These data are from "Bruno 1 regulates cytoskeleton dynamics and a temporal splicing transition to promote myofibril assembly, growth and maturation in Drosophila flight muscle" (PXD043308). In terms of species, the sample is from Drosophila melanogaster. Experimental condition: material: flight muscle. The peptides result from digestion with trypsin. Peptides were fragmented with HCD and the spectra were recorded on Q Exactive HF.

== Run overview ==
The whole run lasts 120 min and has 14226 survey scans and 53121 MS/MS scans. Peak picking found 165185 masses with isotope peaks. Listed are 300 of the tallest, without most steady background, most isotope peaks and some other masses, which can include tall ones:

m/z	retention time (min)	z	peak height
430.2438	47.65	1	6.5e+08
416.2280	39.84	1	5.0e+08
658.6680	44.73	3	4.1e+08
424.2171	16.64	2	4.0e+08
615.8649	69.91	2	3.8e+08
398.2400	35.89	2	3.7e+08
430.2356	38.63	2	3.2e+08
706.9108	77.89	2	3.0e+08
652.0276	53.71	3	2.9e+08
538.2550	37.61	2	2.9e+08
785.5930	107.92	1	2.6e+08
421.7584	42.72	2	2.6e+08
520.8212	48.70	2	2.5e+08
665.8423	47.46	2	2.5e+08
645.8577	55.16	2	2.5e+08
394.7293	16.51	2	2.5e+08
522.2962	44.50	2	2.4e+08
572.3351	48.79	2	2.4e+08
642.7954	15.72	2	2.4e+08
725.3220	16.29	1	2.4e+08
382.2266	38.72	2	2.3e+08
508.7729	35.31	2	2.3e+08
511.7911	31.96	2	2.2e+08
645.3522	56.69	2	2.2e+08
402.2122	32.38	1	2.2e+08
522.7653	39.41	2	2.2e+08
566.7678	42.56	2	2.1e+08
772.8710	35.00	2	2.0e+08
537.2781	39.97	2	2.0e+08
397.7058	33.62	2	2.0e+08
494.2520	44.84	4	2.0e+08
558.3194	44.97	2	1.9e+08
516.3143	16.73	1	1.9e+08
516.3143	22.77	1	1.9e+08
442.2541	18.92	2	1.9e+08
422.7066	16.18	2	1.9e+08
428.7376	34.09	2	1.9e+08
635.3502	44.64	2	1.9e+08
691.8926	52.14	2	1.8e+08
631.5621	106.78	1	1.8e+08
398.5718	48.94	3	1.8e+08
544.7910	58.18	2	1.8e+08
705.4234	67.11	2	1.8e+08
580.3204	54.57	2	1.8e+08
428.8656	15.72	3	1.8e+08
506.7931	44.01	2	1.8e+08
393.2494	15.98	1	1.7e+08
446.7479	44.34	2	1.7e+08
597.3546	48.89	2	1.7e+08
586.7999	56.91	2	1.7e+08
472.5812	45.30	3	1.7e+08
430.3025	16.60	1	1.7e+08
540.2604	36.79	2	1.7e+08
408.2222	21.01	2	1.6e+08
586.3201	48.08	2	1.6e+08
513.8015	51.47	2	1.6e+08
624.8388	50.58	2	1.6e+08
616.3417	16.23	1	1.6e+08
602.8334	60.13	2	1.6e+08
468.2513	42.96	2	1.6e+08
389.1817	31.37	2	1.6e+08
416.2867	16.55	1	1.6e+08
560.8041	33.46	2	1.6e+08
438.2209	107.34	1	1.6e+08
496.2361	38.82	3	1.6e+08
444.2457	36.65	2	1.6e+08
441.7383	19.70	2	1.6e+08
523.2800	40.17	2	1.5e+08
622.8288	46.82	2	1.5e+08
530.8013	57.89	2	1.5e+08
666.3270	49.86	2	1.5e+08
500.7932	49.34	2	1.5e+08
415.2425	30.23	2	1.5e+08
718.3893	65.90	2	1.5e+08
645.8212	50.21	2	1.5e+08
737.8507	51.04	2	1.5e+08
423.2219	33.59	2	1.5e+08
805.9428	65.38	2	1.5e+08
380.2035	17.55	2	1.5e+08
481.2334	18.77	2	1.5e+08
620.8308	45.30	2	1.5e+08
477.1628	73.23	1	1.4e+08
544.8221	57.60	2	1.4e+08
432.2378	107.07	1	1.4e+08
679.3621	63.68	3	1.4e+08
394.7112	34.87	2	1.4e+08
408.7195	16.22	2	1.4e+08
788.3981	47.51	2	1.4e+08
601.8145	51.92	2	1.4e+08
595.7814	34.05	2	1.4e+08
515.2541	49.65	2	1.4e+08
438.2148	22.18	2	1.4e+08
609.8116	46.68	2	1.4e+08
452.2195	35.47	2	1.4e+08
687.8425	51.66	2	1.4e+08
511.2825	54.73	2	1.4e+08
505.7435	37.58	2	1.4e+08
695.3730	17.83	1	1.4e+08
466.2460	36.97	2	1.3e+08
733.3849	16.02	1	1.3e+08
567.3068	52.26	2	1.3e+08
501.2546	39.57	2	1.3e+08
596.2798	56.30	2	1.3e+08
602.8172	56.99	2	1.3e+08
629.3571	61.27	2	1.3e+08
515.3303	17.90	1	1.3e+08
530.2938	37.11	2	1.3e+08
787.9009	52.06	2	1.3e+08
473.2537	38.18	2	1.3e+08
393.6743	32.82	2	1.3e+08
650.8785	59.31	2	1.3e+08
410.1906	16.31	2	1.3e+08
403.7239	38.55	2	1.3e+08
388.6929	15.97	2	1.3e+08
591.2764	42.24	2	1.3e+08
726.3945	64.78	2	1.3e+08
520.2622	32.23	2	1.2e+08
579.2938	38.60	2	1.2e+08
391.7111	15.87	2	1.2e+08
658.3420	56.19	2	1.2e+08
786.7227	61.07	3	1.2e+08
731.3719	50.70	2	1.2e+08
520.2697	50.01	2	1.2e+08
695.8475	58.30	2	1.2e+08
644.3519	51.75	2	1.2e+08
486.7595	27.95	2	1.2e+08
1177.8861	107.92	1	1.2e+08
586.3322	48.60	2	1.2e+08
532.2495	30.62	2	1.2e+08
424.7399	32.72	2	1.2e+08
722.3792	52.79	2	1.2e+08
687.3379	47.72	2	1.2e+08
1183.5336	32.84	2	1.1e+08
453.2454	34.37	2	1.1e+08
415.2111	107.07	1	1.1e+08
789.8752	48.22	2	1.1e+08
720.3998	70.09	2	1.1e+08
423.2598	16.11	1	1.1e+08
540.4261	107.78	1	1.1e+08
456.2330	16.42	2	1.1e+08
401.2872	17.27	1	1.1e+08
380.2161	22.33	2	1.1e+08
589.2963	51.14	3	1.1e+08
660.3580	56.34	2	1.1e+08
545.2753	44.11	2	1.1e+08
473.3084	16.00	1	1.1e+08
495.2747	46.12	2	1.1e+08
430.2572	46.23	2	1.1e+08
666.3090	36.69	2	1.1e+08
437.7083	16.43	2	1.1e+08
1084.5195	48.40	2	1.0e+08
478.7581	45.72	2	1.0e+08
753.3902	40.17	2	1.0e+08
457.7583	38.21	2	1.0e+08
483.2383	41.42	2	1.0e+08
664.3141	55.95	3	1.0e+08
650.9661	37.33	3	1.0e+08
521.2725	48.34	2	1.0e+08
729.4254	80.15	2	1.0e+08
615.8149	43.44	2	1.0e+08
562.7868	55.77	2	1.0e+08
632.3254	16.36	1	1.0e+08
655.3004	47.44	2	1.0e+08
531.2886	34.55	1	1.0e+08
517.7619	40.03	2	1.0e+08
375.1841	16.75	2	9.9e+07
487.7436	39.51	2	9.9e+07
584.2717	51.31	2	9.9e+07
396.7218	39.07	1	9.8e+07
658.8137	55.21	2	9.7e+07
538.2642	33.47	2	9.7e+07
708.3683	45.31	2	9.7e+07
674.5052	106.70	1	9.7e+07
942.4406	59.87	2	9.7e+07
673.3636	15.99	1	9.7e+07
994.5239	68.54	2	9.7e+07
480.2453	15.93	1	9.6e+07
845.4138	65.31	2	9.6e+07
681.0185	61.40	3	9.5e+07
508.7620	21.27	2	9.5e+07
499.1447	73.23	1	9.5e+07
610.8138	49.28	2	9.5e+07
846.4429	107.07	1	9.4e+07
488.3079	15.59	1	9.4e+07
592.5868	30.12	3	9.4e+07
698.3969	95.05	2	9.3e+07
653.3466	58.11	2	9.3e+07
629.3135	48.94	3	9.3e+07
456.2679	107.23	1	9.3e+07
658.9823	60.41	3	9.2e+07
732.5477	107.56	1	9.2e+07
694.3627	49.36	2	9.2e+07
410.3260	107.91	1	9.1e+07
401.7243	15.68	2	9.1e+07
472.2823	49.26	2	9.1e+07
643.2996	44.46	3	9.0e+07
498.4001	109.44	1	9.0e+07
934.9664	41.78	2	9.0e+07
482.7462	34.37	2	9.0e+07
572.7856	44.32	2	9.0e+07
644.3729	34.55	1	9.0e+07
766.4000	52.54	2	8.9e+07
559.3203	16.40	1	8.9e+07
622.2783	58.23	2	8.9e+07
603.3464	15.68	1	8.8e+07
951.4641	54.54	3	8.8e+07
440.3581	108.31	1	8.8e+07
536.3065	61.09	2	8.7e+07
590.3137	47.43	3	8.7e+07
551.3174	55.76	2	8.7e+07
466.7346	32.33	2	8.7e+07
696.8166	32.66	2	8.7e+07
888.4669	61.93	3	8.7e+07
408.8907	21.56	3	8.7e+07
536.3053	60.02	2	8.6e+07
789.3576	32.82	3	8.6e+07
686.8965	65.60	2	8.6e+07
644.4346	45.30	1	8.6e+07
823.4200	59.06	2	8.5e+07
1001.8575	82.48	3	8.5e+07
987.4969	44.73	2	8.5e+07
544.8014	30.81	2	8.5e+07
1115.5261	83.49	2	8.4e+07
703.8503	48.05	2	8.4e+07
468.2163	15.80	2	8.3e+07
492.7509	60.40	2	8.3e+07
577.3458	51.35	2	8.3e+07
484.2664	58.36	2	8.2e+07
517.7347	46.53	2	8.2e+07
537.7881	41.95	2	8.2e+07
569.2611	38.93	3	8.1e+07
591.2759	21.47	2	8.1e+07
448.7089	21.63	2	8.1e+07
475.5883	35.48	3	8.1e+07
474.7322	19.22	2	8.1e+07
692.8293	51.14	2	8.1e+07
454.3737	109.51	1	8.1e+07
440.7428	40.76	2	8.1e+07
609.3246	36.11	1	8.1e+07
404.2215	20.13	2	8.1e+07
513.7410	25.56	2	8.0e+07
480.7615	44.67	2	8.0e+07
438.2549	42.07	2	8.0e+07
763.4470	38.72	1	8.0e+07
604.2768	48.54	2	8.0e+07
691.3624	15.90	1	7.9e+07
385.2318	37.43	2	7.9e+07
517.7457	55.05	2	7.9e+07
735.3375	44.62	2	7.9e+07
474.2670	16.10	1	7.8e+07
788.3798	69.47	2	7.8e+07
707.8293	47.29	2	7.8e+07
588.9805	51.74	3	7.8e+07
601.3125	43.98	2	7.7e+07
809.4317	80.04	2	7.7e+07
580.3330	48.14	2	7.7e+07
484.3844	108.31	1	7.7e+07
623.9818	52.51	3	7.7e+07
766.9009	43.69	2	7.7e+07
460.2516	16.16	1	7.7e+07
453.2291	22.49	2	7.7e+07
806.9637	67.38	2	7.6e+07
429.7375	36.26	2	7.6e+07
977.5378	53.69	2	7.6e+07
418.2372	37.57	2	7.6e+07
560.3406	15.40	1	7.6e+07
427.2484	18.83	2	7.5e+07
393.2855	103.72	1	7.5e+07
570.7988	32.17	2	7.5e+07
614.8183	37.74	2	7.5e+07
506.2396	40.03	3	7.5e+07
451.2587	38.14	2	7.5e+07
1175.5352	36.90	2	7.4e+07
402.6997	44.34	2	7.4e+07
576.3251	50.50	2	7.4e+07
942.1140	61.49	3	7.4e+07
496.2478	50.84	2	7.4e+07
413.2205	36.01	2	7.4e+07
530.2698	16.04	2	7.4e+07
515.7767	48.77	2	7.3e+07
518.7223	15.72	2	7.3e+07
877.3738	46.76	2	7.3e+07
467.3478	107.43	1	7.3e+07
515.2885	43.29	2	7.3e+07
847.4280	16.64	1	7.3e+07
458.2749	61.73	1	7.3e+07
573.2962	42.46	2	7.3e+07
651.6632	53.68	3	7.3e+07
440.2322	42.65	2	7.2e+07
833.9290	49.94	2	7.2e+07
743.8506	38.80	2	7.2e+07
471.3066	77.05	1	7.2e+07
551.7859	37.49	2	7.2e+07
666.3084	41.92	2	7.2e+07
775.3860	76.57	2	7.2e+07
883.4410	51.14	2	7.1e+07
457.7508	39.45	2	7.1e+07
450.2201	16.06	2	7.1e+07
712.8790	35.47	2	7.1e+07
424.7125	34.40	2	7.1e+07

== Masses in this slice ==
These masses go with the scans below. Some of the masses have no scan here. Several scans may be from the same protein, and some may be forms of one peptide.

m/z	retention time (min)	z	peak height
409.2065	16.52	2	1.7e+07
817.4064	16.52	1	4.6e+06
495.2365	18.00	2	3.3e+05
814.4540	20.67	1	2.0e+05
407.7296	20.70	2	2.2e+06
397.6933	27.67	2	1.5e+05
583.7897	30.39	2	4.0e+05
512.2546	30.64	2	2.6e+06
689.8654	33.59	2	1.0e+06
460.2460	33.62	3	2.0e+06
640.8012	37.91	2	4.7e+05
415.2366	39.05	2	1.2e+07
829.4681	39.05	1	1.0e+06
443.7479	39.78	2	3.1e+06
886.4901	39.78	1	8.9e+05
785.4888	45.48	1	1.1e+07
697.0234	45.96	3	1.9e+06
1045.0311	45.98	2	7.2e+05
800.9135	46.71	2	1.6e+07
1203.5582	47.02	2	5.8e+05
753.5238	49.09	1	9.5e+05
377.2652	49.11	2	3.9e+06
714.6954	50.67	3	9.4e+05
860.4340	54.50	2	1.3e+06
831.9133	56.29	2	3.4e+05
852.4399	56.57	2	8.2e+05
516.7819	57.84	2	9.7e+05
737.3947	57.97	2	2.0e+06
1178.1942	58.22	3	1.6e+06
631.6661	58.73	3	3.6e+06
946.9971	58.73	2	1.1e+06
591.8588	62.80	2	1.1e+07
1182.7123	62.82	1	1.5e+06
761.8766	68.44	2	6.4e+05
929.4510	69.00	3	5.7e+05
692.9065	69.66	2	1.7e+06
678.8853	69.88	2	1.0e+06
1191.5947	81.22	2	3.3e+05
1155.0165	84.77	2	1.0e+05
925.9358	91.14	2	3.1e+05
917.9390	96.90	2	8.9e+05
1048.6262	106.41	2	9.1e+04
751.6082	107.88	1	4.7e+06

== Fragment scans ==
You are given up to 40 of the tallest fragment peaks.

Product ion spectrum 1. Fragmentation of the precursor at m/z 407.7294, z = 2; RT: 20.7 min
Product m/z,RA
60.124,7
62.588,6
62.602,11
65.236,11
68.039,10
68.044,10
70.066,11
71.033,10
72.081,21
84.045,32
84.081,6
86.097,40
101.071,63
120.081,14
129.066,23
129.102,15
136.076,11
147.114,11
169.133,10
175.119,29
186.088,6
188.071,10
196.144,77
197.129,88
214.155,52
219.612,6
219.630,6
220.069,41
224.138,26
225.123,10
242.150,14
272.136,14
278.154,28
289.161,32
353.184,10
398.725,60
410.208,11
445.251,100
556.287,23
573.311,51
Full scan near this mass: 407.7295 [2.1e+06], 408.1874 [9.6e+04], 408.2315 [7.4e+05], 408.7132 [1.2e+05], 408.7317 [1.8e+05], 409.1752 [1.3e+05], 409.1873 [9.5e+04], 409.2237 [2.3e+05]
Annotated peaks:
175.12,y1
289.16,y2
445.25,y4
573.31,y5
242.15,b2
272.14,y2-NH3
556.29,y5-NH3
224.14,b2-H2O
225.12,b2-NH3
353.18,b3-NH3
410.21,b4-NH3
101.07,a1
214.16,a2
398.73,precursor-H2O^2
186.09,int. QG
72.08,imm(V)
84.05,imm(Q-NH3)
86.10,imm(L/I)
Assignment: QIQGVNR, almost certain
Protein: Nascent polypeptide-associated complex subunit alpha (Nacalpha, Q94518)

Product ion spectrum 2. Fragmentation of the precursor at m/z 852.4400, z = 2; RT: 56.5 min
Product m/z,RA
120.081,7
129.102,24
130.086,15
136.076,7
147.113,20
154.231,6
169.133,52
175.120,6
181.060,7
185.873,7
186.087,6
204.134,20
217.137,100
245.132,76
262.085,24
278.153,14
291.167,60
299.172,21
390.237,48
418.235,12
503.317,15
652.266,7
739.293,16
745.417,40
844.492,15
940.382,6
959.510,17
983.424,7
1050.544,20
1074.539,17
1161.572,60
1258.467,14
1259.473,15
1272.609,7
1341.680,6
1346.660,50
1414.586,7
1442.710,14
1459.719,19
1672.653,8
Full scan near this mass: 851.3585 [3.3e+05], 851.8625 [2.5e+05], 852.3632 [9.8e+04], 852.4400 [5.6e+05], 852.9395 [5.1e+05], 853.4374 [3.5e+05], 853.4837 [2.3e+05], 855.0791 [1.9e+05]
Annotated peaks:
147.11,y1
204.13,y2
291.17,y3
390.24,y4
503.32,y5
745.42,y7
844.49,y8
959.51,y9
1074.54,y10
1161.57,y11
1346.66,y13
1459.72,y14
245.13,b2
129.10,y1-H2O
130.09,y1-NH3
1272.61,y12-NH3
1442.71,y14-NH3
217.14,a2
186.09,int. GQ
299.17,int. LGQ
Assignment: IMLGQSDDVNQLVSGK, almost certain
Protein: 26S proteasome non-ATPase regulatory subunit 11 (Rpn6, Q7KLV9)

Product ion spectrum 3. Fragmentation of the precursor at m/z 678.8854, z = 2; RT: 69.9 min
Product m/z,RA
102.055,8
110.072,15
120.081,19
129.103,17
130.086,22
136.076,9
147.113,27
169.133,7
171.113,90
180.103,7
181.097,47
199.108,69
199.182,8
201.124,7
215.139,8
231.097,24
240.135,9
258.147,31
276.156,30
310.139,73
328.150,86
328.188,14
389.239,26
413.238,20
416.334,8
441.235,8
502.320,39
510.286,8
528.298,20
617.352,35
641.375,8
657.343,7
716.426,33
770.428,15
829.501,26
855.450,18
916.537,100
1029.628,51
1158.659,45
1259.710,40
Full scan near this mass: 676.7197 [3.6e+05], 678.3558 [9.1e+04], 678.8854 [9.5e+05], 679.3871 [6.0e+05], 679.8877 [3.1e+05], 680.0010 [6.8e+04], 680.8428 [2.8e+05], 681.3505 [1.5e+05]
Annotated peaks:
147.11,y1
276.16,y2
389.24,y3
502.32,y4
617.35,y5
716.43,y6
829.50,y7
916.54,y8
1029.63,y9
1158.66,y10
1259.71,y11
199.11,b2
328.15,b3
441.24,b4
855.45,b8
129.10,y1-H2O
130.09,y1-NH3
258.15,y2-H2O
181.10,b2-H2O
310.14,b3-H2O
171.11,a2
413.24,a4
201.12,int. IS
231.10,int. TE
328.19,int. LVD
102.06,imm(E)
Assignment: PTEISLVDLIEK, almost certain
Protein: Zinc finger CCCH domain-containing protein 15 homolog (CG8635, Q7JWR9)

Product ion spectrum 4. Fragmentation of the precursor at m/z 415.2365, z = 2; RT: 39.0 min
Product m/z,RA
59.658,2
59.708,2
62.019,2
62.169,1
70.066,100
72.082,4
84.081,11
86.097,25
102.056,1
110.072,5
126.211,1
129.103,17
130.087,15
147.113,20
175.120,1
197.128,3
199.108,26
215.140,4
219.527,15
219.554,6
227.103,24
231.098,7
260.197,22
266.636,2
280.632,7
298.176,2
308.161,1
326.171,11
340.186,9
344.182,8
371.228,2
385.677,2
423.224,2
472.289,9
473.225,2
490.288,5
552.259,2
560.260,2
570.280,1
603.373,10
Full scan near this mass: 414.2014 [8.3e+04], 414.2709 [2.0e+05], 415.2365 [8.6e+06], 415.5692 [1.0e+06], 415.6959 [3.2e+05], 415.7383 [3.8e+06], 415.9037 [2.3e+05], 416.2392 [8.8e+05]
Annotated peaks:
147.11,y1
260.20,y2
490.29,y4
603.37,y5
227.10,b2
340.19,b3
570.28,b5
129.10,y1-H2O
130.09,y1-NH3
371.23,y3-H2O
423.22,b4-H2O
199.11,a2
197.13,int. LT-H2O
215.14,int. LT
231.10,int. TE
326.17,int. ELT-H2O
344.18,int. ELT
473.23,int. ELTE
70.07,imm(P)
84.08,imm(K-NH3)
86.10,imm(L/I)
102.06,imm(E)
Assignment: PELTEIK, almost certain
Protein: Nascent polypeptide-associated complex subunit alpha (Nacalpha, Q94518)

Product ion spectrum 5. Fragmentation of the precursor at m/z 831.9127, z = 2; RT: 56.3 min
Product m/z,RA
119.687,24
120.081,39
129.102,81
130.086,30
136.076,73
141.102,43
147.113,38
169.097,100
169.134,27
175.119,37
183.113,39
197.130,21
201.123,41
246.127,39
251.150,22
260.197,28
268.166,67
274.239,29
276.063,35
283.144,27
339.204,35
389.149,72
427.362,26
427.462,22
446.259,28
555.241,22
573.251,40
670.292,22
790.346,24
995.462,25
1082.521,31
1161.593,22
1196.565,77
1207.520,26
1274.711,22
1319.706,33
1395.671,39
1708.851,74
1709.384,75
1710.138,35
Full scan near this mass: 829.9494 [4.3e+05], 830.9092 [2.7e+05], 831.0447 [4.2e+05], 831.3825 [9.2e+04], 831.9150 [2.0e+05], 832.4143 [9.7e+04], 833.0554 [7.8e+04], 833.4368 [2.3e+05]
Annotated peaks:
147.11,y1
1082.52,y10
1196.57,y11
1395.67,y13
169.10,b2
268.17,b3
339.20,b4
129.10,y1-H2O
130.09,y1-NH3
141.10,a2
Assignment: APVAQNSSAMLTDMVK, highly likely
Protein: ER membrane protein complex subunit 3 (EMC3, Q9VKR0)

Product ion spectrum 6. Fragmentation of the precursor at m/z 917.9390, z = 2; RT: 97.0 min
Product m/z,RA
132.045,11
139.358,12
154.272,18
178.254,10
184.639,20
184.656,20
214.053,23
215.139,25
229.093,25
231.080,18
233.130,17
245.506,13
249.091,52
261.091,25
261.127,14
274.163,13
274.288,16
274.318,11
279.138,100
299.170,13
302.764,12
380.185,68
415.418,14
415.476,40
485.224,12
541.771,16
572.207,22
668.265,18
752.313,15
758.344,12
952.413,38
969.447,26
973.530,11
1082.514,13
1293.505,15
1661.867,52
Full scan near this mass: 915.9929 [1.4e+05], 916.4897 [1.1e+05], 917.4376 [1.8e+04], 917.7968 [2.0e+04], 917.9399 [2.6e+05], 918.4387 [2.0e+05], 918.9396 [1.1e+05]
Annotated peaks:
279.14,y2
380.19,y3
229.09,b2
572.21,b5
969.45,b9
1082.51,b10
215.14,y2-CH4SO
261.13,y2-H2O
668.27,b6-NH3
952.41,b9-NH3
299.17,int. NAI
Assignment: NNNNDIVNAIMELTM(ox)L, highly likely
Protein: Nascent polypeptide-associated complex subunit alpha (Nacalpha, Q94518)

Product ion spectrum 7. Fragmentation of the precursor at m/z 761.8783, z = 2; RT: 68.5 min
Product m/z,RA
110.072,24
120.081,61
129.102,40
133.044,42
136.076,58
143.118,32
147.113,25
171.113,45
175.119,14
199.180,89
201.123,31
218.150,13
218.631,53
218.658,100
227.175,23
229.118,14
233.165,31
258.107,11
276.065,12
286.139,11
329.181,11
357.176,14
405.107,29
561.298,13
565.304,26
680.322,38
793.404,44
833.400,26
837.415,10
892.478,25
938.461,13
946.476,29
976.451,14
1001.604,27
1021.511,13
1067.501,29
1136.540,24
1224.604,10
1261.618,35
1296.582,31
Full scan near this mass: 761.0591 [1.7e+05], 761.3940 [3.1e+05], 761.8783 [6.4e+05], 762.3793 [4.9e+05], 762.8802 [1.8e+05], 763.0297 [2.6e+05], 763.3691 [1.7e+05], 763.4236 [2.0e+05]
Annotated peaks:
147.11,y1
218.15,y2
565.30,y5
680.32,y6
793.40,y7
892.48,y8
1021.51,y9
1136.54,y10
1296.58,y11
227.18,b2
129.10,y1-H2O
201.12,y2-NH3
329.18,y3-H2O
199.18,a2
405.11,int. C(cam)DE
120.08,imm(F)
133.04,imm(C(cam))
Assignment: LIC(cam)DEVIDAFEAK, almost certain
Protein: Hydroxylysine kinase (Hykk, Q8SY12)

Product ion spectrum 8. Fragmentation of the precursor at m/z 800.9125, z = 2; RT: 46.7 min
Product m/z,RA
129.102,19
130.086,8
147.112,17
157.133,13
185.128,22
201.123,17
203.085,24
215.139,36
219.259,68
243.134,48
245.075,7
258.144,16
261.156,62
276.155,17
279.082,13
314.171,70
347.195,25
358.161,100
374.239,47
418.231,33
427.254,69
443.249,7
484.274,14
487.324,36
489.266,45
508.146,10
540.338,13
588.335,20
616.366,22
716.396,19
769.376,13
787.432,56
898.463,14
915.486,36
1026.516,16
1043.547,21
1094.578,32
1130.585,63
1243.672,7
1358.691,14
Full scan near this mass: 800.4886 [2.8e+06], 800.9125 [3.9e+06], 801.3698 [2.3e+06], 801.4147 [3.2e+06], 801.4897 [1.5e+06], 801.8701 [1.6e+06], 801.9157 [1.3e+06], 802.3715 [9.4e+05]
Annotated peaks:
147.11,y1
276.16,y2
347.20,y3
418.23,y4
489.27,y5
588.34,y6
716.40,y7
787.43,y8
915.49,y9
1043.55,y10
1130.59,y11
1243.67,y12
1358.69,y13
243.13,b2
358.16,b3
129.10,y1-H2O
130.09,y1-NH3
258.14,y2-H2O
898.46,y9-NH3
1026.52,y10-NH3
215.14,a2
201.12,int. LS
245.08,int. ED
Assignment: IEDLSQQAQVAAAEK, almost certain
Protein: Nascent polypeptide-associated complex subunit alpha (Nacalpha, Q94518)

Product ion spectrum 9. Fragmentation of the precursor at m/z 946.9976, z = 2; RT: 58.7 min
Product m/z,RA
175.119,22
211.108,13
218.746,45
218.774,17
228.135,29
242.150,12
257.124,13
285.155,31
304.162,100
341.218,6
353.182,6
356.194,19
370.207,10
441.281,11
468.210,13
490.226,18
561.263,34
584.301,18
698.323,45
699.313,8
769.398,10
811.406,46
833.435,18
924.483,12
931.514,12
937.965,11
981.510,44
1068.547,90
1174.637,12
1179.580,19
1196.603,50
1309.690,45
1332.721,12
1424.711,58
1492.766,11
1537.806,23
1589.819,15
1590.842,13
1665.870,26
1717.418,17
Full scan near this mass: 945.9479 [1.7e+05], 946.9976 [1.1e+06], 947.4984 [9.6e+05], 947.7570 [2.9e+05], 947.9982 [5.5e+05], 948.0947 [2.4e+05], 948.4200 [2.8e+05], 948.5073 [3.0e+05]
Annotated peaks:
175.12,y1
304.16,y2
490.23,y4
561.26,y5
698.32,y6
811.41,y7
924.48,y8
981.51,y9
1068.55,y10
1196.60,y11
1309.69,y12
1424.71,y13
1537.81,y14
769.40,y14^2
1665.87,y16
833.44,y16^2
228.14,b2
285.16,b3
356.19,b4
584.30,b6
1332.72,b13
1589.82,b16
1179.58,y11-NH3
1590.84,y15-H2O
211.11,b2-NH3
242.15,int. LQ
257.12,int. QGA
370.21,int. QGAL
Assignment: VQGALDLQSGILHAADER, almost certain
Protein: 26S proteasome non-ATPase regulatory subunit 11 (Rpn6, Q7KLV9)

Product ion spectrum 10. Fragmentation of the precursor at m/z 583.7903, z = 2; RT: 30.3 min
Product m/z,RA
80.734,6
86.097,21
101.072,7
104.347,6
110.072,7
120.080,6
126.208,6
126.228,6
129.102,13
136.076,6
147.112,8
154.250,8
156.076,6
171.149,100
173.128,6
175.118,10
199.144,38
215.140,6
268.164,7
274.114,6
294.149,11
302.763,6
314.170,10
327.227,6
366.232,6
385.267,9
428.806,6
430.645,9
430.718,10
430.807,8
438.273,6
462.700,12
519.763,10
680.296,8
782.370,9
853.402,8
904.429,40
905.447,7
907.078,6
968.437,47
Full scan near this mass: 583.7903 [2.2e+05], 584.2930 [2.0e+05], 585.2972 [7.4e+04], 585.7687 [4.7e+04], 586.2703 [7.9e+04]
Annotated peaks:
147.11,y1
294.15,y2
782.37,y7
853.40,y8
968.44,y9
199.14,b2
314.17,b3
129.10,y1-H2O
904.43,y9-CH4SO
171.15,a2
86.10,imm(L/I)
Assignment: VVDASNSSIM(ox)K, almost certain
Protein: IP03290p1 (CG10731-RA, K7SMK4)

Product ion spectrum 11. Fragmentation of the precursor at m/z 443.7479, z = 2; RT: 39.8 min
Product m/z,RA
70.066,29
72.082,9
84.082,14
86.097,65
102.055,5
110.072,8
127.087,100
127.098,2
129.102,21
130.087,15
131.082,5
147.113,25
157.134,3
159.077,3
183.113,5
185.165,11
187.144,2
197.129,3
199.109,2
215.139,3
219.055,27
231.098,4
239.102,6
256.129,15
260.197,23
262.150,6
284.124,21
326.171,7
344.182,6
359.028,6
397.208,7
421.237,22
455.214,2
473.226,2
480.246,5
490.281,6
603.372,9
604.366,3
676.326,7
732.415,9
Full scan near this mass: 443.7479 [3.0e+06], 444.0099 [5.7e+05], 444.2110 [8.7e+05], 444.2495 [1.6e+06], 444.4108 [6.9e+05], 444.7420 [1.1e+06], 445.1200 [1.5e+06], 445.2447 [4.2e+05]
Against scan 4, the neutral mass is about 57.02 Da heavier. Shared peaks include that scan's y1, y2 and y5. Moved by the same mass: scan 4's b2 to 284.12, b3 to 397.21.
Annotated peaks:
147.11,y1
260.20,y2
603.37,y5
732.42,y6
284.12,b2
397.21,b3
129.10,y1-H2O
130.09,y1-NH3
480.25,b4-H2O
127.09,a1
256.13,a2
187.14,int. LT-CO
197.13,int. LT-H2O
215.14,int. LT
231.10,int. TE
326.17,int. ELT-H2O
344.18,int. ELT
473.23,int. ELTE
70.07,imm(P)
84.08,imm(K-NH3)
86.10,imm(L/I)
102.06,imm(E)
Assignment: (cam)-PELTEIK, highly likely
Protein: Nascent polypeptide-associated complex subunit alpha (Nacalpha, Q94518)

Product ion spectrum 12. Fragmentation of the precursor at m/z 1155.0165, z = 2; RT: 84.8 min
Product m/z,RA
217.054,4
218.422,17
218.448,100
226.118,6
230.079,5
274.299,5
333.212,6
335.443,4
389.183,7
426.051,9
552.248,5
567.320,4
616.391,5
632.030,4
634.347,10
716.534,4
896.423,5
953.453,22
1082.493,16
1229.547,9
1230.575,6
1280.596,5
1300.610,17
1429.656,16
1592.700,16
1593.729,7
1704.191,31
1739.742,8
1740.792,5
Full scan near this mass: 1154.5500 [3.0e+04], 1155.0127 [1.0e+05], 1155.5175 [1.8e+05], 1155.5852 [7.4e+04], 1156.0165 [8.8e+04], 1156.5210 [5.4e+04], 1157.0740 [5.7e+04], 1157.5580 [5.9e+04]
Annotated peaks:
333.21,y3
634.35,y6
896.42,y8
953.45,y9
1082.49,y10
1229.55,y11
1300.61,y12
1429.66,y13
1592.70,y14
389.18,b4-H2O
552.25,b5-H2O
Assignment: TAFSYFYEAFEGFDSVDSVK, highly likely
Protein: 26S proteasome non-ATPase regulatory subunit 11 (Rpn6, Q7KLV9)

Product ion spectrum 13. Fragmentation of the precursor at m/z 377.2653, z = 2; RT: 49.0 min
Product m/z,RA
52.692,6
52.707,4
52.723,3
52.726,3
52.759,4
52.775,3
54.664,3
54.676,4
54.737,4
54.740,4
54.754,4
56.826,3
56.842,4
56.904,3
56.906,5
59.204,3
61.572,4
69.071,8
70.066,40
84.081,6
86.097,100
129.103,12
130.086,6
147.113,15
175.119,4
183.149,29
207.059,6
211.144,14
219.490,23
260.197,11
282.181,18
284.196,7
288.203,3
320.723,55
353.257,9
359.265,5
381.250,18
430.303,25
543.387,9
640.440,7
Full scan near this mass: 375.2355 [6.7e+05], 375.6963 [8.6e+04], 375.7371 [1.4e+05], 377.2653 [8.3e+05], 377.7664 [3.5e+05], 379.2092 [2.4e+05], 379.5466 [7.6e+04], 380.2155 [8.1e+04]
Annotated peaks:
147.11,y1
260.20,y2
359.27,y3
430.30,y4
543.39,y5
640.44,y6
320.72,y6^2
211.14,b2
129.10,y1-H2O
130.09,y1-NH3
183.15,a2
282.18,int. PIA
284.20,int. IAV
381.25,int. PIAV
70.07,imm(P)
84.08,imm(K-NH3)
86.10,imm(L/I)
Assignment: IPIAVLK, almost certain
Protein: Nucleoplasmin-like protein (Nlp, Q27415)

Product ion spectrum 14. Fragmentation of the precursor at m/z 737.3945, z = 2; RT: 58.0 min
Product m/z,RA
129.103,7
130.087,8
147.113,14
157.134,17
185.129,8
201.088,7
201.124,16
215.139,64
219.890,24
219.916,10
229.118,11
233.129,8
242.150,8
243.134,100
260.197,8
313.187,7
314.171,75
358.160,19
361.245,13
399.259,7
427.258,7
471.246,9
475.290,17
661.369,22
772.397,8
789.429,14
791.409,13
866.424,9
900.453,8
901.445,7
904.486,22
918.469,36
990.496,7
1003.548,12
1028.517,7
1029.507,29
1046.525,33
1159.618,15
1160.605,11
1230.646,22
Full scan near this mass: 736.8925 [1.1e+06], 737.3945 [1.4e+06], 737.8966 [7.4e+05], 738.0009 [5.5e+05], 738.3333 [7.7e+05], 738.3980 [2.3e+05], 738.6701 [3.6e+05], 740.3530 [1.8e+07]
Annotated peaks:
147.11,y1
260.20,y2
361.25,y3
475.29,y4
661.37,y5
789.43,y6
918.47,y7
1046.53,y8
1159.62,y9
1230.65,y10
243.13,b2
314.17,b3
427.26,b4
129.10,y1-H2O
130.09,y1-NH3
772.40,y6-NH3
900.45,y7-H2O
901.45,y7-NH3
1028.52,y8-H2O
1029.51,y8-NH3
215.14,a2
399.26,a4
157.13,int. AL-CO
185.13,int. AL
201.09,int. EA
242.15,int. LQ
313.19,int. ALQ
Assignment: LEALQEQWNTLK via the M+1 peak, highly likely
Protein: Spectrin alpha chain (alpha-Spec, P13395)

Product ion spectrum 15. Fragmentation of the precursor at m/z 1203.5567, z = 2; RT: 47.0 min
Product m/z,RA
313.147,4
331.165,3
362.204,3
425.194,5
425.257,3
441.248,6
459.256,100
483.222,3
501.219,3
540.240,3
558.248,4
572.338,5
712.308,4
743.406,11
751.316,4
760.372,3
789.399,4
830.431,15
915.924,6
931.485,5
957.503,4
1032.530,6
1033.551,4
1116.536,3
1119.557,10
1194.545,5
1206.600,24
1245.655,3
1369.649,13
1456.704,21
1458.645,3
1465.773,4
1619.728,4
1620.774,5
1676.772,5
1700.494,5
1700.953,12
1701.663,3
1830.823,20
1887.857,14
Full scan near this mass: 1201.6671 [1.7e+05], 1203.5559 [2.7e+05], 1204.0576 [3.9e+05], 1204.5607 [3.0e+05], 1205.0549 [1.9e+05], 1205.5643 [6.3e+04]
Annotated peaks:
362.20,y4
459.26,y5
572.34,y6
743.41,y8
830.43,y9
931.49,y10
1032.53,y11
1119.56,y12
1206.60,y13
1369.65,y14
1456.70,y15
1619.73,y16
1676.77,y17
1830.82,y19
915.92,y19^2
1887.86,y20
441.25,y5-H2O
558.25,b7-H2O
1194.55,precursor-H2O^2
313.15,int. PGGT
Assignment: TSTTGAGPGGYSYSSTTSGNLPGGTK, almost certain
Protein: Protein anoxia up-regulated (fau, C0HK95)

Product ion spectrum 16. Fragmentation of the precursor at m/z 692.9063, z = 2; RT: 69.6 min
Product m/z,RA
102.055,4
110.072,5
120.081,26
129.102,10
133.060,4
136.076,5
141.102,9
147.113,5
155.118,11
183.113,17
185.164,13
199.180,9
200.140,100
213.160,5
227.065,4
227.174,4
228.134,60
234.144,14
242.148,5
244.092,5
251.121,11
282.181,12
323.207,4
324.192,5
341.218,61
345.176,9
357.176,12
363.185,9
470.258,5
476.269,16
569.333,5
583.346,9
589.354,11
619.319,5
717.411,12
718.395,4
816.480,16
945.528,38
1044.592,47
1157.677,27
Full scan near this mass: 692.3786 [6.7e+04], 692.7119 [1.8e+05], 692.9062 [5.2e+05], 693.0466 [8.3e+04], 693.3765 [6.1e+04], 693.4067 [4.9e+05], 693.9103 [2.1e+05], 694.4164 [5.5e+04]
Annotated peaks:
147.11,y1
234.14,y2
363.19,y3
476.27,y4
589.35,y5
717.41,y6
816.48,y7
945.53,y8
1044.59,y9
1157.68,y10
228.13,b2
341.22,b3
569.33,b5
129.10,y1-H2O
345.18,y3-H2O
323.21,b3-H2O
324.19,b3-NH3
200.14,a2
185.16,int. LV-CO
199.18,int. LL-CO
213.16,int. LV
227.17,int. LL
242.15,int. QL
357.18,int. EVQ
470.26,int. EVQL
102.06,imm(E)
Assignment: NLLVEVQLLESK, almost certain
Protein: 26S proteasome non-ATPase regulatory subunit 11 (Rpn6, Q7KLV9)

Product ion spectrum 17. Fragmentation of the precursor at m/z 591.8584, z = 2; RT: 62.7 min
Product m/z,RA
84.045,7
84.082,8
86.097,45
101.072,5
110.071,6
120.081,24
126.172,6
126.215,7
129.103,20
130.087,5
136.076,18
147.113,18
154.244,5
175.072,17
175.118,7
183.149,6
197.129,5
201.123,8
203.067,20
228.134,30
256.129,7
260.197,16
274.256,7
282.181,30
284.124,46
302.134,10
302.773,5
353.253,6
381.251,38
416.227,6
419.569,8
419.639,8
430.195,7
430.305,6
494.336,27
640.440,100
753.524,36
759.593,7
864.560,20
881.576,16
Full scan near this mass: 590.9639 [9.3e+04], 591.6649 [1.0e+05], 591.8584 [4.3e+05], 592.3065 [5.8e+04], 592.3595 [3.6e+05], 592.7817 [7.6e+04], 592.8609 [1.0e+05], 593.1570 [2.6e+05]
Compared with scan 13, the neutral mass is about 429.19 Da heavier. Recurring here: scan 13's y1, y2, y4 and y6.
Annotated peaks:
147.11,y1
260.20,y2
430.31,y4
640.44,y6
753.52,y7
881.58,y8
203.07,b2
302.13,b3
430.20,b4
129.10,y1-H2O
130.09,y1-NH3
864.56,y8-NH3
284.12,b3-H2O
175.07,a2
228.13,int. VQ
282.18,int. PIA
381.25,int. PIAV
494.34,int. PIAVL
84.05,imm(Q-NH3)
84.08,imm(K-NH3)
86.10,imm(L/I)
101.07,imm(Q)
Assignment: DSVQIPIAVLK, almost certain
Protein: Nucleoplasmin-like protein (Nlp, Q27415)

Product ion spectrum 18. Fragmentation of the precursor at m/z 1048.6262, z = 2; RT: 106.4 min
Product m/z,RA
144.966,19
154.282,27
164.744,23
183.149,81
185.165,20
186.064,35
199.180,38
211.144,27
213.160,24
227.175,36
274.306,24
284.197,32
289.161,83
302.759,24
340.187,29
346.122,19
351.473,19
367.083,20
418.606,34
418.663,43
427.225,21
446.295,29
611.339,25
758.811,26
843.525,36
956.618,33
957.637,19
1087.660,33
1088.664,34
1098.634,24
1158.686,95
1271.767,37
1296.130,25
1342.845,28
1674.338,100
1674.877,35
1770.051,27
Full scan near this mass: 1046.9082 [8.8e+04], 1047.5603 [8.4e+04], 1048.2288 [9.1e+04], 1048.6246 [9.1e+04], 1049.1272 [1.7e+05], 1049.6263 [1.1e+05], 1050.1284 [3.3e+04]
Annotated peaks:
446.30,y4
843.53,y8
956.62,y9
1087.66,y10
1158.69,y11
1271.77,y12
227.18,b2
199.18,a2
340.19,int. PIE
611.34,int. PIESAL
1088.66,y10 isotope
Assignment: LLTPIESALAMLVNLASVLK, highly likely
Protein: HEAT repeat-containing protein 5A (Heatr5, A0A0B4KGF6)

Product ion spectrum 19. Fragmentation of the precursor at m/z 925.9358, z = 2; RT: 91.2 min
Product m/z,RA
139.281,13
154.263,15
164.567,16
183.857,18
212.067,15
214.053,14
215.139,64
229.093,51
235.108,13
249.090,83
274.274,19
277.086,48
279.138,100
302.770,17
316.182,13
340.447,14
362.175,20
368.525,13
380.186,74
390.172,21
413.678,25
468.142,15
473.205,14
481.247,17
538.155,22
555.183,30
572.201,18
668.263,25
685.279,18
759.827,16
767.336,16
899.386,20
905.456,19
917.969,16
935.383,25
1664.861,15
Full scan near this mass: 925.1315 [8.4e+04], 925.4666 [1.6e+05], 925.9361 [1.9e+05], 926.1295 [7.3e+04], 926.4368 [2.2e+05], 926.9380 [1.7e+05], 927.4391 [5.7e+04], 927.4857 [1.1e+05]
Against scan 6, this peptide measures about 15.99 Da heavier. Recurring here: scan 6's b2, b5, y2 and y3.
Annotated peaks:
279.14,y2
380.19,y3
229.09,b2
572.20,b5
685.28,b6
215.14,y2-CH4SO
362.18,y3-H2O
212.07,b2-NH3
555.18,b5-NH3
668.26,b6-NH3
767.34,b7-NH3
390.17,int. IM(ox)E
Assignment: NNNNDIVNAIM(ox)ELTM(ox)L, highly likely
Protein: Nascent polypeptide-associated complex subunit alpha (Nacalpha, Q94518)

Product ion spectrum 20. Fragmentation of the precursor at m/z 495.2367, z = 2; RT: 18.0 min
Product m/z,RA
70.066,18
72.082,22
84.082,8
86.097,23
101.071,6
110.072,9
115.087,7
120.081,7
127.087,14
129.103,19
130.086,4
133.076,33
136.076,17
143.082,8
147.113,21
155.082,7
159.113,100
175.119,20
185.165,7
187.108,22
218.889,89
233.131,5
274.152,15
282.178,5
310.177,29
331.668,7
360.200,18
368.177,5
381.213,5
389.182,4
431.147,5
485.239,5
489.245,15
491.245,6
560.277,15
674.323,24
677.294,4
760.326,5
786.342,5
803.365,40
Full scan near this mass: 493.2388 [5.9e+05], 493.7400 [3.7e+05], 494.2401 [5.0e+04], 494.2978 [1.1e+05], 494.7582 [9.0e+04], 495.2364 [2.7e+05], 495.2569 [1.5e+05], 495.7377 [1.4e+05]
Annotated peaks:
175.12,y1
360.20,y3
489.25,y4
560.28,y5
674.32,y6
803.37,y7
187.11,b2
786.34,y7-NH3
159.11,a2
72.08,imm(V)
101.07,imm(Q)
Assignment: SVENAEGQR, almost certain
Protein: 5'-AMP-activated protein kinase subunit beta-1 (alc, Q8IGW5)

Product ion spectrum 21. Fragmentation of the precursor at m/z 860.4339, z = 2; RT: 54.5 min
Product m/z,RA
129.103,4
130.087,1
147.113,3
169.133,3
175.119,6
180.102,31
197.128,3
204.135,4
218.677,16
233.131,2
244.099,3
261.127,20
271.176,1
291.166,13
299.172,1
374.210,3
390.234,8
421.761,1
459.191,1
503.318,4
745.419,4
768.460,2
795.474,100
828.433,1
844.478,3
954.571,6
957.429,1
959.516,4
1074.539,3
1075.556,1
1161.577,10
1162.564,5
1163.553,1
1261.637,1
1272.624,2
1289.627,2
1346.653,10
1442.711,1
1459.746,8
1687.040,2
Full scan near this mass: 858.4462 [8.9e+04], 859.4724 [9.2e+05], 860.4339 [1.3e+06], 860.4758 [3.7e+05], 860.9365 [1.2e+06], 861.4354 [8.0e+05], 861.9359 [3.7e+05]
Relative to scan 2, the neutral mass is about 15.99 Da heavier. The peaks in common include that scan's y5, y7, y8, y9, y10, y11, y13 and y14. Moved by the same mass: that scan's b2 to 261.13.
Annotated peaks:
147.11,y1
204.14,y2
291.17,y3
390.23,y4
503.32,y5
745.42,y7
844.48,y8
959.52,y9
1074.54,y10
1161.58,y11
1289.63,y12
1346.65,y13
1459.75,y14
261.13,b2
374.21,b3
129.10,y1-H2O
130.09,y1-NH3
1442.71,y14-NH3
197.13,b2-CH4SO
957.43,b9-H2O
233.13,a2
828.43,precursor-CH4SO^2
299.17,int. LGQ
Assignment: IM(ox)LGQSDDVNQLVSGK, almost certain
Protein: 26S proteasome non-ATPase regulatory subunit 11 (Rpn6, Q7KLV9)

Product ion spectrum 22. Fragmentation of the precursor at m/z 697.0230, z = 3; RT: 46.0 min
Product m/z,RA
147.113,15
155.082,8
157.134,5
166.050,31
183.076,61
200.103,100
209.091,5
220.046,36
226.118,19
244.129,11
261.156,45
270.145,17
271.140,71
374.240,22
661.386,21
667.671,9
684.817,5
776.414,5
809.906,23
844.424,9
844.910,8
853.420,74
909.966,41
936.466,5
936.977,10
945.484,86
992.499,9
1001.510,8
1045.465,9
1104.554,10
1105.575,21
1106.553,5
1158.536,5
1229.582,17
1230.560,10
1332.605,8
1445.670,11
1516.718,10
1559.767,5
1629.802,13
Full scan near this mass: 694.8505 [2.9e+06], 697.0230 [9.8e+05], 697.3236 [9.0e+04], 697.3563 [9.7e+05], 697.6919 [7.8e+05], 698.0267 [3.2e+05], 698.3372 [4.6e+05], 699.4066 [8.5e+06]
Annotated peaks:
147.11,y1
261.16,y2
374.24,y3
661.39,y6
776.41,y7
809.91,y14^2
853.42,y15^2
909.97,y16^2
945.48,y17^2
200.10,b2
271.14,b3
244.13,y2-NH3
844.42,y15-H2O^2
844.91,y15-NH3^2
936.98,y17-NH3^2
183.08,b2-NH3
Assignment: AQALSSVNREEQDSSLLNK, almost certain
Protein: 26S proteasome non-ATPase regulatory subunit 11 (Rpn6, Q7KLV9)

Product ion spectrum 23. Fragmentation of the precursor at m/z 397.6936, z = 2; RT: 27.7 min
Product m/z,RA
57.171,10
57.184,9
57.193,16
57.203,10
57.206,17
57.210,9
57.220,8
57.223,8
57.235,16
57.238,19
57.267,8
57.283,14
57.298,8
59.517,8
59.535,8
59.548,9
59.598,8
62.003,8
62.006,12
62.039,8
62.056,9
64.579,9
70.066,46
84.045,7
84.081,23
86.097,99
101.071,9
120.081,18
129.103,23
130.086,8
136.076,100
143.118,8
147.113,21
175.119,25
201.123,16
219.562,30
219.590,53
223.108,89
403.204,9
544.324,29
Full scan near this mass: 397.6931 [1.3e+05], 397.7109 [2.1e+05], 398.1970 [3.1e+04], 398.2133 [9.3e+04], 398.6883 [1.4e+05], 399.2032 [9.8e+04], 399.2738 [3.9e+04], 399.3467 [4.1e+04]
Annotated peaks:
175.12,y1
403.20,y4
201.12,a2
86.10,imm(L/I)
136.08,imm(Y)
Assignment: LDYNGGR, highly likely
Protein: SD08104p (CG9302, Q960C0)

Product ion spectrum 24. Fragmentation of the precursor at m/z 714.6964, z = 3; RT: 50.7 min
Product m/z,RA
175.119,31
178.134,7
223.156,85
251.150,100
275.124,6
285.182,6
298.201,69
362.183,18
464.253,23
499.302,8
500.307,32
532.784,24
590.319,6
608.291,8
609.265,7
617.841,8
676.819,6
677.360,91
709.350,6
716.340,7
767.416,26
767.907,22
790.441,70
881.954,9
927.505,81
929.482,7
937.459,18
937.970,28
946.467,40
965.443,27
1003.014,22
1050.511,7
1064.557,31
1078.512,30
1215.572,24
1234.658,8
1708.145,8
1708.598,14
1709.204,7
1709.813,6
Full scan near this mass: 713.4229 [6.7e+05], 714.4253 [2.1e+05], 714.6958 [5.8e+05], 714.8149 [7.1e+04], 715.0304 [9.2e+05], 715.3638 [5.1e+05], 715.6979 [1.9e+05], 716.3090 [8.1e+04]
Annotated peaks:
175.12,y1
590.32,y5
677.36,y6
790.44,y7
927.51,y8
464.25,y8^2
1064.56,y9
532.78,y9^2
1234.66,y11
617.84,y11^2
767.42,y14^2
881.95,y16^2
946.47,y17^2
1003.01,y18^2
251.15,b2
609.27,b5
965.44,b9
1078.51,b10
1215.57,b11
608.29,b11^2
676.82,b12^2
937.46,y17-H2O^2
937.97,y17-NH3^2
362.18,b3-H2O
1709.81,b16-NH3
223.16,a2
275.12,int. HH
Assignment: HLENDGLEGLHHISSSLQR, almost certain
Protein: IP03290p1 (CG10731-RA, K7SMK4)

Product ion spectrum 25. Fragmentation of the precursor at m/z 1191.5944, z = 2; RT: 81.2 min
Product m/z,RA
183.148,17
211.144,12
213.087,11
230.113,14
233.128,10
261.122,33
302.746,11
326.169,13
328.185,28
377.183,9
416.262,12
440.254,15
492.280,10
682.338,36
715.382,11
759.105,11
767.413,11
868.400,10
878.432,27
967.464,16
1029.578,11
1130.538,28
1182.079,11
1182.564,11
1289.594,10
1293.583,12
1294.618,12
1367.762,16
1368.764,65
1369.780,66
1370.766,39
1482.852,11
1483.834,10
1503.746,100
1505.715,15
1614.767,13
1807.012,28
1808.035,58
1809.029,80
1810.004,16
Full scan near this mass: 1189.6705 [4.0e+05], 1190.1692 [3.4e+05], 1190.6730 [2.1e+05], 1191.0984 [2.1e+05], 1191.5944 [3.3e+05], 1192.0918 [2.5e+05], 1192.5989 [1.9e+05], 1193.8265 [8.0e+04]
Annotated peaks:
682.34,y6
868.40,y8
967.46,y9
1130.54,y10
1293.58,y11
1503.75,y13
261.12,b2
878.43,b7
1614.77,y14-NH3
233.13,a2
1182.08,precursor-H2O^2
1182.56,precursor-NH3^2
377.18,int. TQF
Assignment: YPITQFQPLYYVADSFETAK via the M+1 peak, highly likely
Protein: Protein henna (Hn, P17276)

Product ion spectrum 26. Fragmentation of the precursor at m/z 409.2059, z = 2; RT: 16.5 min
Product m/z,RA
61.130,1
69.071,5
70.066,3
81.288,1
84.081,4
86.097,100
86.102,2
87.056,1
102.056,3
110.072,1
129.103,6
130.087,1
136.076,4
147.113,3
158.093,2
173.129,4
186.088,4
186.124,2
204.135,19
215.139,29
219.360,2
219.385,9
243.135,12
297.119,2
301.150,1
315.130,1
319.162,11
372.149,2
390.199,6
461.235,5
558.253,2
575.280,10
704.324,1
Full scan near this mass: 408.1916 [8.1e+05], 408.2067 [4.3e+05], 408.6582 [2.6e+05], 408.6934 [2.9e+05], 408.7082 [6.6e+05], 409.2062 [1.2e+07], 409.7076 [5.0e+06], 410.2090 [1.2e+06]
Annotated peaks:
147.11,y1
204.14,y2
319.16,y3
390.20,y4
461.24,y5
575.28,y6
704.32,y7
243.14,b2
129.10,y1-H2O
130.09,y1-NH3
186.12,y2-H2O
301.15,y3-H2O
558.25,y6-NH3
215.14,a2
158.09,int. NA-CO
186.09,int. NA
297.12,int. ENA-H2O
315.13,int. ENA
84.08,imm(K-NH3)
86.10,imm(L/I)
87.06,imm(N)
102.06,imm(E)
Assignment: IENAADGK, almost certain
Protein: Nucleoplasmin-like protein (Nlp, Q27415)

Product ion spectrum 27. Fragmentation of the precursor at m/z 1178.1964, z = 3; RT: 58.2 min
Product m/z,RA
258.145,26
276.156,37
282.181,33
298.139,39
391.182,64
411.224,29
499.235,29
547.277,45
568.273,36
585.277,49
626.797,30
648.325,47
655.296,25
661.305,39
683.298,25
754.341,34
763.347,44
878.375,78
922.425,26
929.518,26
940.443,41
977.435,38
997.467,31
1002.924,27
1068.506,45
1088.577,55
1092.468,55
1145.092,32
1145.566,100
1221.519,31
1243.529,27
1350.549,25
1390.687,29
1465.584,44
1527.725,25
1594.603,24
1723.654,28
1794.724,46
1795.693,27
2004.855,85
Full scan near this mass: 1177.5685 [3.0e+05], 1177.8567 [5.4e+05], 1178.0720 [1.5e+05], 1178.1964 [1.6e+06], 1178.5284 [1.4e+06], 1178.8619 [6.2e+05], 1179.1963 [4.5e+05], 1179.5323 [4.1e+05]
Annotated peaks:
276.16,y2
391.18,y3
547.28,y5
648.33,y6
763.35,y7
878.38,y8
977.44,y9
1092.47,y10
1221.52,y11
1350.55,y12
1465.58,y13
1594.60,y14
1723.65,y15
1794.72,y16
2004.86,y18
1002.92,y18^2
298.14,b3
568.27,b7
754.34,b9
940.44,b11
997.47,b12
1068.51,b13
1527.73,b18
258.15,y2-H2O
922.43,b11-H2O
282.18,int. API
411.22,int. PIAE
655.30,int. PIAEED
Assignment: APEAAGAADSVGATTSVAPIAEEDEEDVDDTGVDEK via the M+1 peak, almost certain
Protein: Nascent polypeptide-associated complex subunit alpha (Nacalpha, Q94518)

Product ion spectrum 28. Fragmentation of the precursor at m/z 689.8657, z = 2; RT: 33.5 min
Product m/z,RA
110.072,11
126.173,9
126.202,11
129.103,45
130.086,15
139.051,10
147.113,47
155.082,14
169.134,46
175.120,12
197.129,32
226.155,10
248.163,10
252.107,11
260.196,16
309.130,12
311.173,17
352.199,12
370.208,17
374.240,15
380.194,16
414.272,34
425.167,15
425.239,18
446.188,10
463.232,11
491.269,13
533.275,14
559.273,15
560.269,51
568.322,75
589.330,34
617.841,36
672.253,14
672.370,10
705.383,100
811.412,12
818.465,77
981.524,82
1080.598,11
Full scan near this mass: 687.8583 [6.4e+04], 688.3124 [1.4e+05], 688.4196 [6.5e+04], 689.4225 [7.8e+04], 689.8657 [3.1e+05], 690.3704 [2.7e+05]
Annotated peaks:
147.11,y1
260.20,y2
374.24,y3
568.32,y5
705.38,y6
818.47,y7
981.52,y8
491.27,y8^2
1080.60,y9
589.33,y10^2
617.84,y11^2
811.41,b8
560.27,b11^2
129.10,y1-H2O
130.09,y1-NH3
380.19,b5-H2O
155.08,int. GP
169.13,int. PV-CO
197.13,int. PV
309.13,int. GHN
446.19,int. HGHN
110.07,imm(H)
Assignment: GSGPVYIHGHNIK, almost certain
Protein: Nucleoplasmin-like protein (Nlp, Q27415)

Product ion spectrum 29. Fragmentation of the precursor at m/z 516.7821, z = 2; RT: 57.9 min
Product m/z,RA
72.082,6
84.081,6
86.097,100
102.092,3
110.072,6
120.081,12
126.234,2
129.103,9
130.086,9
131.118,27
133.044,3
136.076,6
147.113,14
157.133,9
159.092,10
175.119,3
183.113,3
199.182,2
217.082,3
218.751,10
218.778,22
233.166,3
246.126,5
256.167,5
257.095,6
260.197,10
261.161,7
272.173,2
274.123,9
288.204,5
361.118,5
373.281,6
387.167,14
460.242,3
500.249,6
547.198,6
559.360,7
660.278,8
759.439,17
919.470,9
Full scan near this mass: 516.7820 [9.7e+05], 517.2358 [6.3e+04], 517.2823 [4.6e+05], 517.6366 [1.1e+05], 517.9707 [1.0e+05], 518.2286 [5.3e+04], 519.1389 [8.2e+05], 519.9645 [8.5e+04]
Annotated peaks:
147.11,y1
260.20,y2
373.28,y3
559.36,y4
759.44,y6
919.47,y7
460.24,y7^2
274.12,b2
660.28,b5
129.10,y1-H2O
130.09,y1-NH3
246.13,a2
361.12,int. C(cam)AE
387.17,int. AEW
500.25,int. AEWI
547.20,int. C(cam)AEW
84.08,imm(K-NH3)
86.10,imm(L/I)
133.04,imm(C(cam))
159.09,imm(W)
Assignment: LC(cam)AEWIIK, almost certain
Protein: IP03290p1 (CG10731-RA, K7SMK4)

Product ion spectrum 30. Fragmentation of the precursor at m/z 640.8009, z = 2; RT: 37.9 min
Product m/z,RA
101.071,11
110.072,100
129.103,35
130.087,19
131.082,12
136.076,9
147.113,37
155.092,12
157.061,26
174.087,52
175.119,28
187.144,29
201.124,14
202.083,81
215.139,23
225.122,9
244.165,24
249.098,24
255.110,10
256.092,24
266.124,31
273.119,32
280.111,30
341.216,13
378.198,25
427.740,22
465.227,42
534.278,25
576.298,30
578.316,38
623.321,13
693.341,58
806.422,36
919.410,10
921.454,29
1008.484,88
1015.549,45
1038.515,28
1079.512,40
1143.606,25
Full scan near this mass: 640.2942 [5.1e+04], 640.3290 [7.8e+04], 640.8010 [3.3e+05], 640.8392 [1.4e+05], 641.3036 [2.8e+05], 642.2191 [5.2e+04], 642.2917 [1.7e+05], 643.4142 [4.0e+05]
Annotated peaks:
147.11,y1
378.20,y4
465.23,y5
578.32,y6
693.34,y7
806.42,y8
921.45,y9
1008.48,y10
1079.51,y11
202.08,b2
273.12,b3
129.10,y1-H2O
130.09,y1-NH3
255.11,b3-H2O
256.09,b3-NH3
174.09,a2
201.12,int. LS
Assignment: NSASDLDLSSGSK, almost certain
Protein: Transmembrane protein 120 homolog (CG32795, Q9U1M2)

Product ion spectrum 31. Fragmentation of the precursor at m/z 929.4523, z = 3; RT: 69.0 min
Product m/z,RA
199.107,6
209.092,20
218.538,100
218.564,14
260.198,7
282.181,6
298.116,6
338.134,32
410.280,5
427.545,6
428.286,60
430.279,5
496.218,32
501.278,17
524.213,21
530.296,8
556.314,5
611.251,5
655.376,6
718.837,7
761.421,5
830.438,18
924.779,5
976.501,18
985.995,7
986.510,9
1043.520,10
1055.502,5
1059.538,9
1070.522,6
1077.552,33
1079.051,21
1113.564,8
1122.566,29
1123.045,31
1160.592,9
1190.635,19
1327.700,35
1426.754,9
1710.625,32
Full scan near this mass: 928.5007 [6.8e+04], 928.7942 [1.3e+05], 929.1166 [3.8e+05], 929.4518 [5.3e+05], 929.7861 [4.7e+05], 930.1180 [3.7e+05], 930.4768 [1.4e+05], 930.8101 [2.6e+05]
Annotated peaks:
260.20,y2
428.29,y4
761.42,y7
976.50,y9
1077.55,y10
1190.64,y11
1327.70,y12
1426.75,y13
986.00,y18^2
1043.52,y19^2
1079.05,y20^2
1122.57,y21^2
1059.54,y10-H2O
1070.52,y20-NH3^2
1113.56,y21-H2O^2
209.09,b2-H2O
338.13,b3-H2O
524.21,b4-H2O
611.25,b5-H2O
199.11,a2
282.18,int. PAL
Assignment: EPEWSADTNSEIVHLTSQGFEPALK via the M+1 peak, almost certain
Protein: SD08104p (CG9302, Q960C0)

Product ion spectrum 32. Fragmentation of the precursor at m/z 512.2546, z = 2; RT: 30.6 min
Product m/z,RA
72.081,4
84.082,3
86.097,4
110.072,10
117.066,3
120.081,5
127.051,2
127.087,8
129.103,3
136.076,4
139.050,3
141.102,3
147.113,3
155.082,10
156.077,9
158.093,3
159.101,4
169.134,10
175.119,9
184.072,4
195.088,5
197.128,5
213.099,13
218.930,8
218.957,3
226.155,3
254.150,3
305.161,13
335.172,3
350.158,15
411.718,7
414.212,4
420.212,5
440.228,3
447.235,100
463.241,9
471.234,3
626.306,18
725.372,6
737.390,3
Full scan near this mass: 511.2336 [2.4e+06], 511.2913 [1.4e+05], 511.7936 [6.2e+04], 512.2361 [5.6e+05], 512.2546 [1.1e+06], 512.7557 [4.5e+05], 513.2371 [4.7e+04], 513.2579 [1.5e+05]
Against scan 28, this peptide measures about 355.22 Da lighter. Moved by the same mass: that scan's y5 to 213.10 (y2 here), y6 to 350.16 (y3 here), y7 to 463.24 (y4 here), y8 to 626.31 (y5 here), y9 to 725.37 (y6 here).
Annotated peaks:
156.08,y1
213.10,y2
350.16,y3
463.24,y4
626.31,y5
725.37,y6
411.72,y7^2
440.23,y8^2
195.09,y2-H2O
127.05,b2-H2O
184.07,b3-H2O
117.07,a2
254.15,int. GPV
414.21,int. YIH
471.23,int. YIHG
72.08,imm(V)
86.10,imm(L/I)
110.07,imm(H)
136.08,imm(Y)
Assignment: GSGPVYIHGH, almost certain
Protein: Nucleoplasmin-like protein (Nlp, Q27415)

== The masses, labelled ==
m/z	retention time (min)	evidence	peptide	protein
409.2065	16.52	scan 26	IENAADGK	Nlp
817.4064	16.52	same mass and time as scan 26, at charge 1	IENAADGK	Nlp
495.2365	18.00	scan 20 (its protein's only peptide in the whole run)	SVENAEGQR	alc (rests on one peptide)
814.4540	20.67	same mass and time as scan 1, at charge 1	QIQGVNR	Nacalpha
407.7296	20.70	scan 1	QIQGVNR	Nacalpha
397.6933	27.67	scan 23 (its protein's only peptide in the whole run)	LDYNGGR	SD08104p (Q960C0) (rests on one peptide)
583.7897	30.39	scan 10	VVDASNSSIM(ox)K	IP03290p1 (K7SMK4)
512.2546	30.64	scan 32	GSGPVYIHGH	Nlp
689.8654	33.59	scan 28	GSGPVYIHGHNIK	Nlp
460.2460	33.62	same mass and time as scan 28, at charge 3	GSGPVYIHGHNIK	Nlp
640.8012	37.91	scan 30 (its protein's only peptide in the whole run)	NSASDLDLSSGSK	CG32795 (rests on one peptide)
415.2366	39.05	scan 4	PELTEIK	Nacalpha
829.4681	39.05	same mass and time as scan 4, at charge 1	PELTEIK	Nacalpha
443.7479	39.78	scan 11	(cam)-PELTEIK	Nacalpha
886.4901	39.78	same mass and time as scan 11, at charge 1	(cam)-PELTEIK	Nacalpha
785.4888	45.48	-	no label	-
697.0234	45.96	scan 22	AQALSSVNREEQDSSLLNK	Rpn6
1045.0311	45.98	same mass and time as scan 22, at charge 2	AQALSSVNREEQDSSLLNK	Rpn6
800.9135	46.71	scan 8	IEDLSQQAQVAAAEK	Nacalpha
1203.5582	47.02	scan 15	TSTTGAGPGGYSYSSTTSGNLPGGTK	fau
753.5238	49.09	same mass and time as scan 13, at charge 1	IPIAVLK	Nlp
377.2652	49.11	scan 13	IPIAVLK	Nlp
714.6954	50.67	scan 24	HLENDGLEGLHHISSSLQR	IP03290p1 (K7SMK4)
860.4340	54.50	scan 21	IM(ox)LGQSDDVNQLVSGK	Rpn6
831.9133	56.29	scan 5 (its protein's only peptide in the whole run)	APVAQNSSAMLTDMVK	EMC3 (rests on one peptide)
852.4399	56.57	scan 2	IMLGQSDDVNQLVSGK	Rpn6
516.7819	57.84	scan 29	LC(cam)AEWIIK	IP03290p1 (K7SMK4)
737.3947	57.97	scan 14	LEALQEQWNTLK via the M+1 peak	alpha-Spec
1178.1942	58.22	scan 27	APEAAGAADSVGATTSVAPIAEEDEEDVDDTGVDEK via the M+1 peak	Nacalpha
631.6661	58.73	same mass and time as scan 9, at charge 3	VQGALDLQSGILHAADER	Rpn6
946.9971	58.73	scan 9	VQGALDLQSGILHAADER	Rpn6
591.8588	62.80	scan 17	DSVQIPIAVLK	Nlp
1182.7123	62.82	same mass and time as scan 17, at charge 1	DSVQIPIAVLK	Nlp
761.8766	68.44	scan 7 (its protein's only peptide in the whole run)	LIC(cam)DEVIDAFEAK	Hykk (rests on one peptide)
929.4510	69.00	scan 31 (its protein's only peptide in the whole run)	EPEWSADTNSEIVHLTSQGFEPALK via the M+1 peak	SD08104p (Q960C0) (rests on one peptide)
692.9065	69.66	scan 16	NLLVEVQLLESK	Rpn6
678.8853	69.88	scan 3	PTEISLVDLIEK	CG8635
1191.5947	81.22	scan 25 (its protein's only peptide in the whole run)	YPITQFQPLYYVADSFETAK via the M+1 peak	Hn (rests on one peptide)
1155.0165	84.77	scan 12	TAFSYFYEAFEGFDSVDSVK	Rpn6
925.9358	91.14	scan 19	NNNNDIVNAIM(ox)ELTM(ox)L	Nacalpha
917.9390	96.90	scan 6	NNNNDIVNAIMELTM(ox)L	Nacalpha
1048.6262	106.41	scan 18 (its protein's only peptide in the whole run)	LLTPIESALAMLVNLASVLK	Heatr5 (rests on one peptide)
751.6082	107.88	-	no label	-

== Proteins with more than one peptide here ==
- Scans 1, 4, 6, 8, 11, 19 and 27: 5 peptides of Nascent polypeptide-associated complex subunit alpha (Nacalpha, Q94518). These scans cover residues 2-8, 87-93, 128-142, 145-180 and 202-217 of its 217 residues.
- Scans 2, 9, 12, 16, 21 and 22: 5 peptides of 26S proteasome non-ATPase regulatory subunit 11 (Rpn6, Q7KLV9). These scans cover residues 10-28, 164-175, 206-223, 227-246 and 259-274 of its 422 residues.
- Scans 10, 24 and 29: 3 peptides of IP03290p1 (CG10731-RA, K7SMK4). These scans cover residues 60-67, 99-109 and 131-149 of its 215 residues.
- Scans 13, 17, 26, 28 and 32: 5 peptides of Nucleoplasmin-like protein (Nlp, Q27415). These scans cover residues 58-68, 93-105 and 137-144 of its 152 residues.
- Scans 23 and 31: 2 peptides of SD08104p (CG9302, Q960C0). These scans cover residues 262-286 and 483-489 of its 510 residues.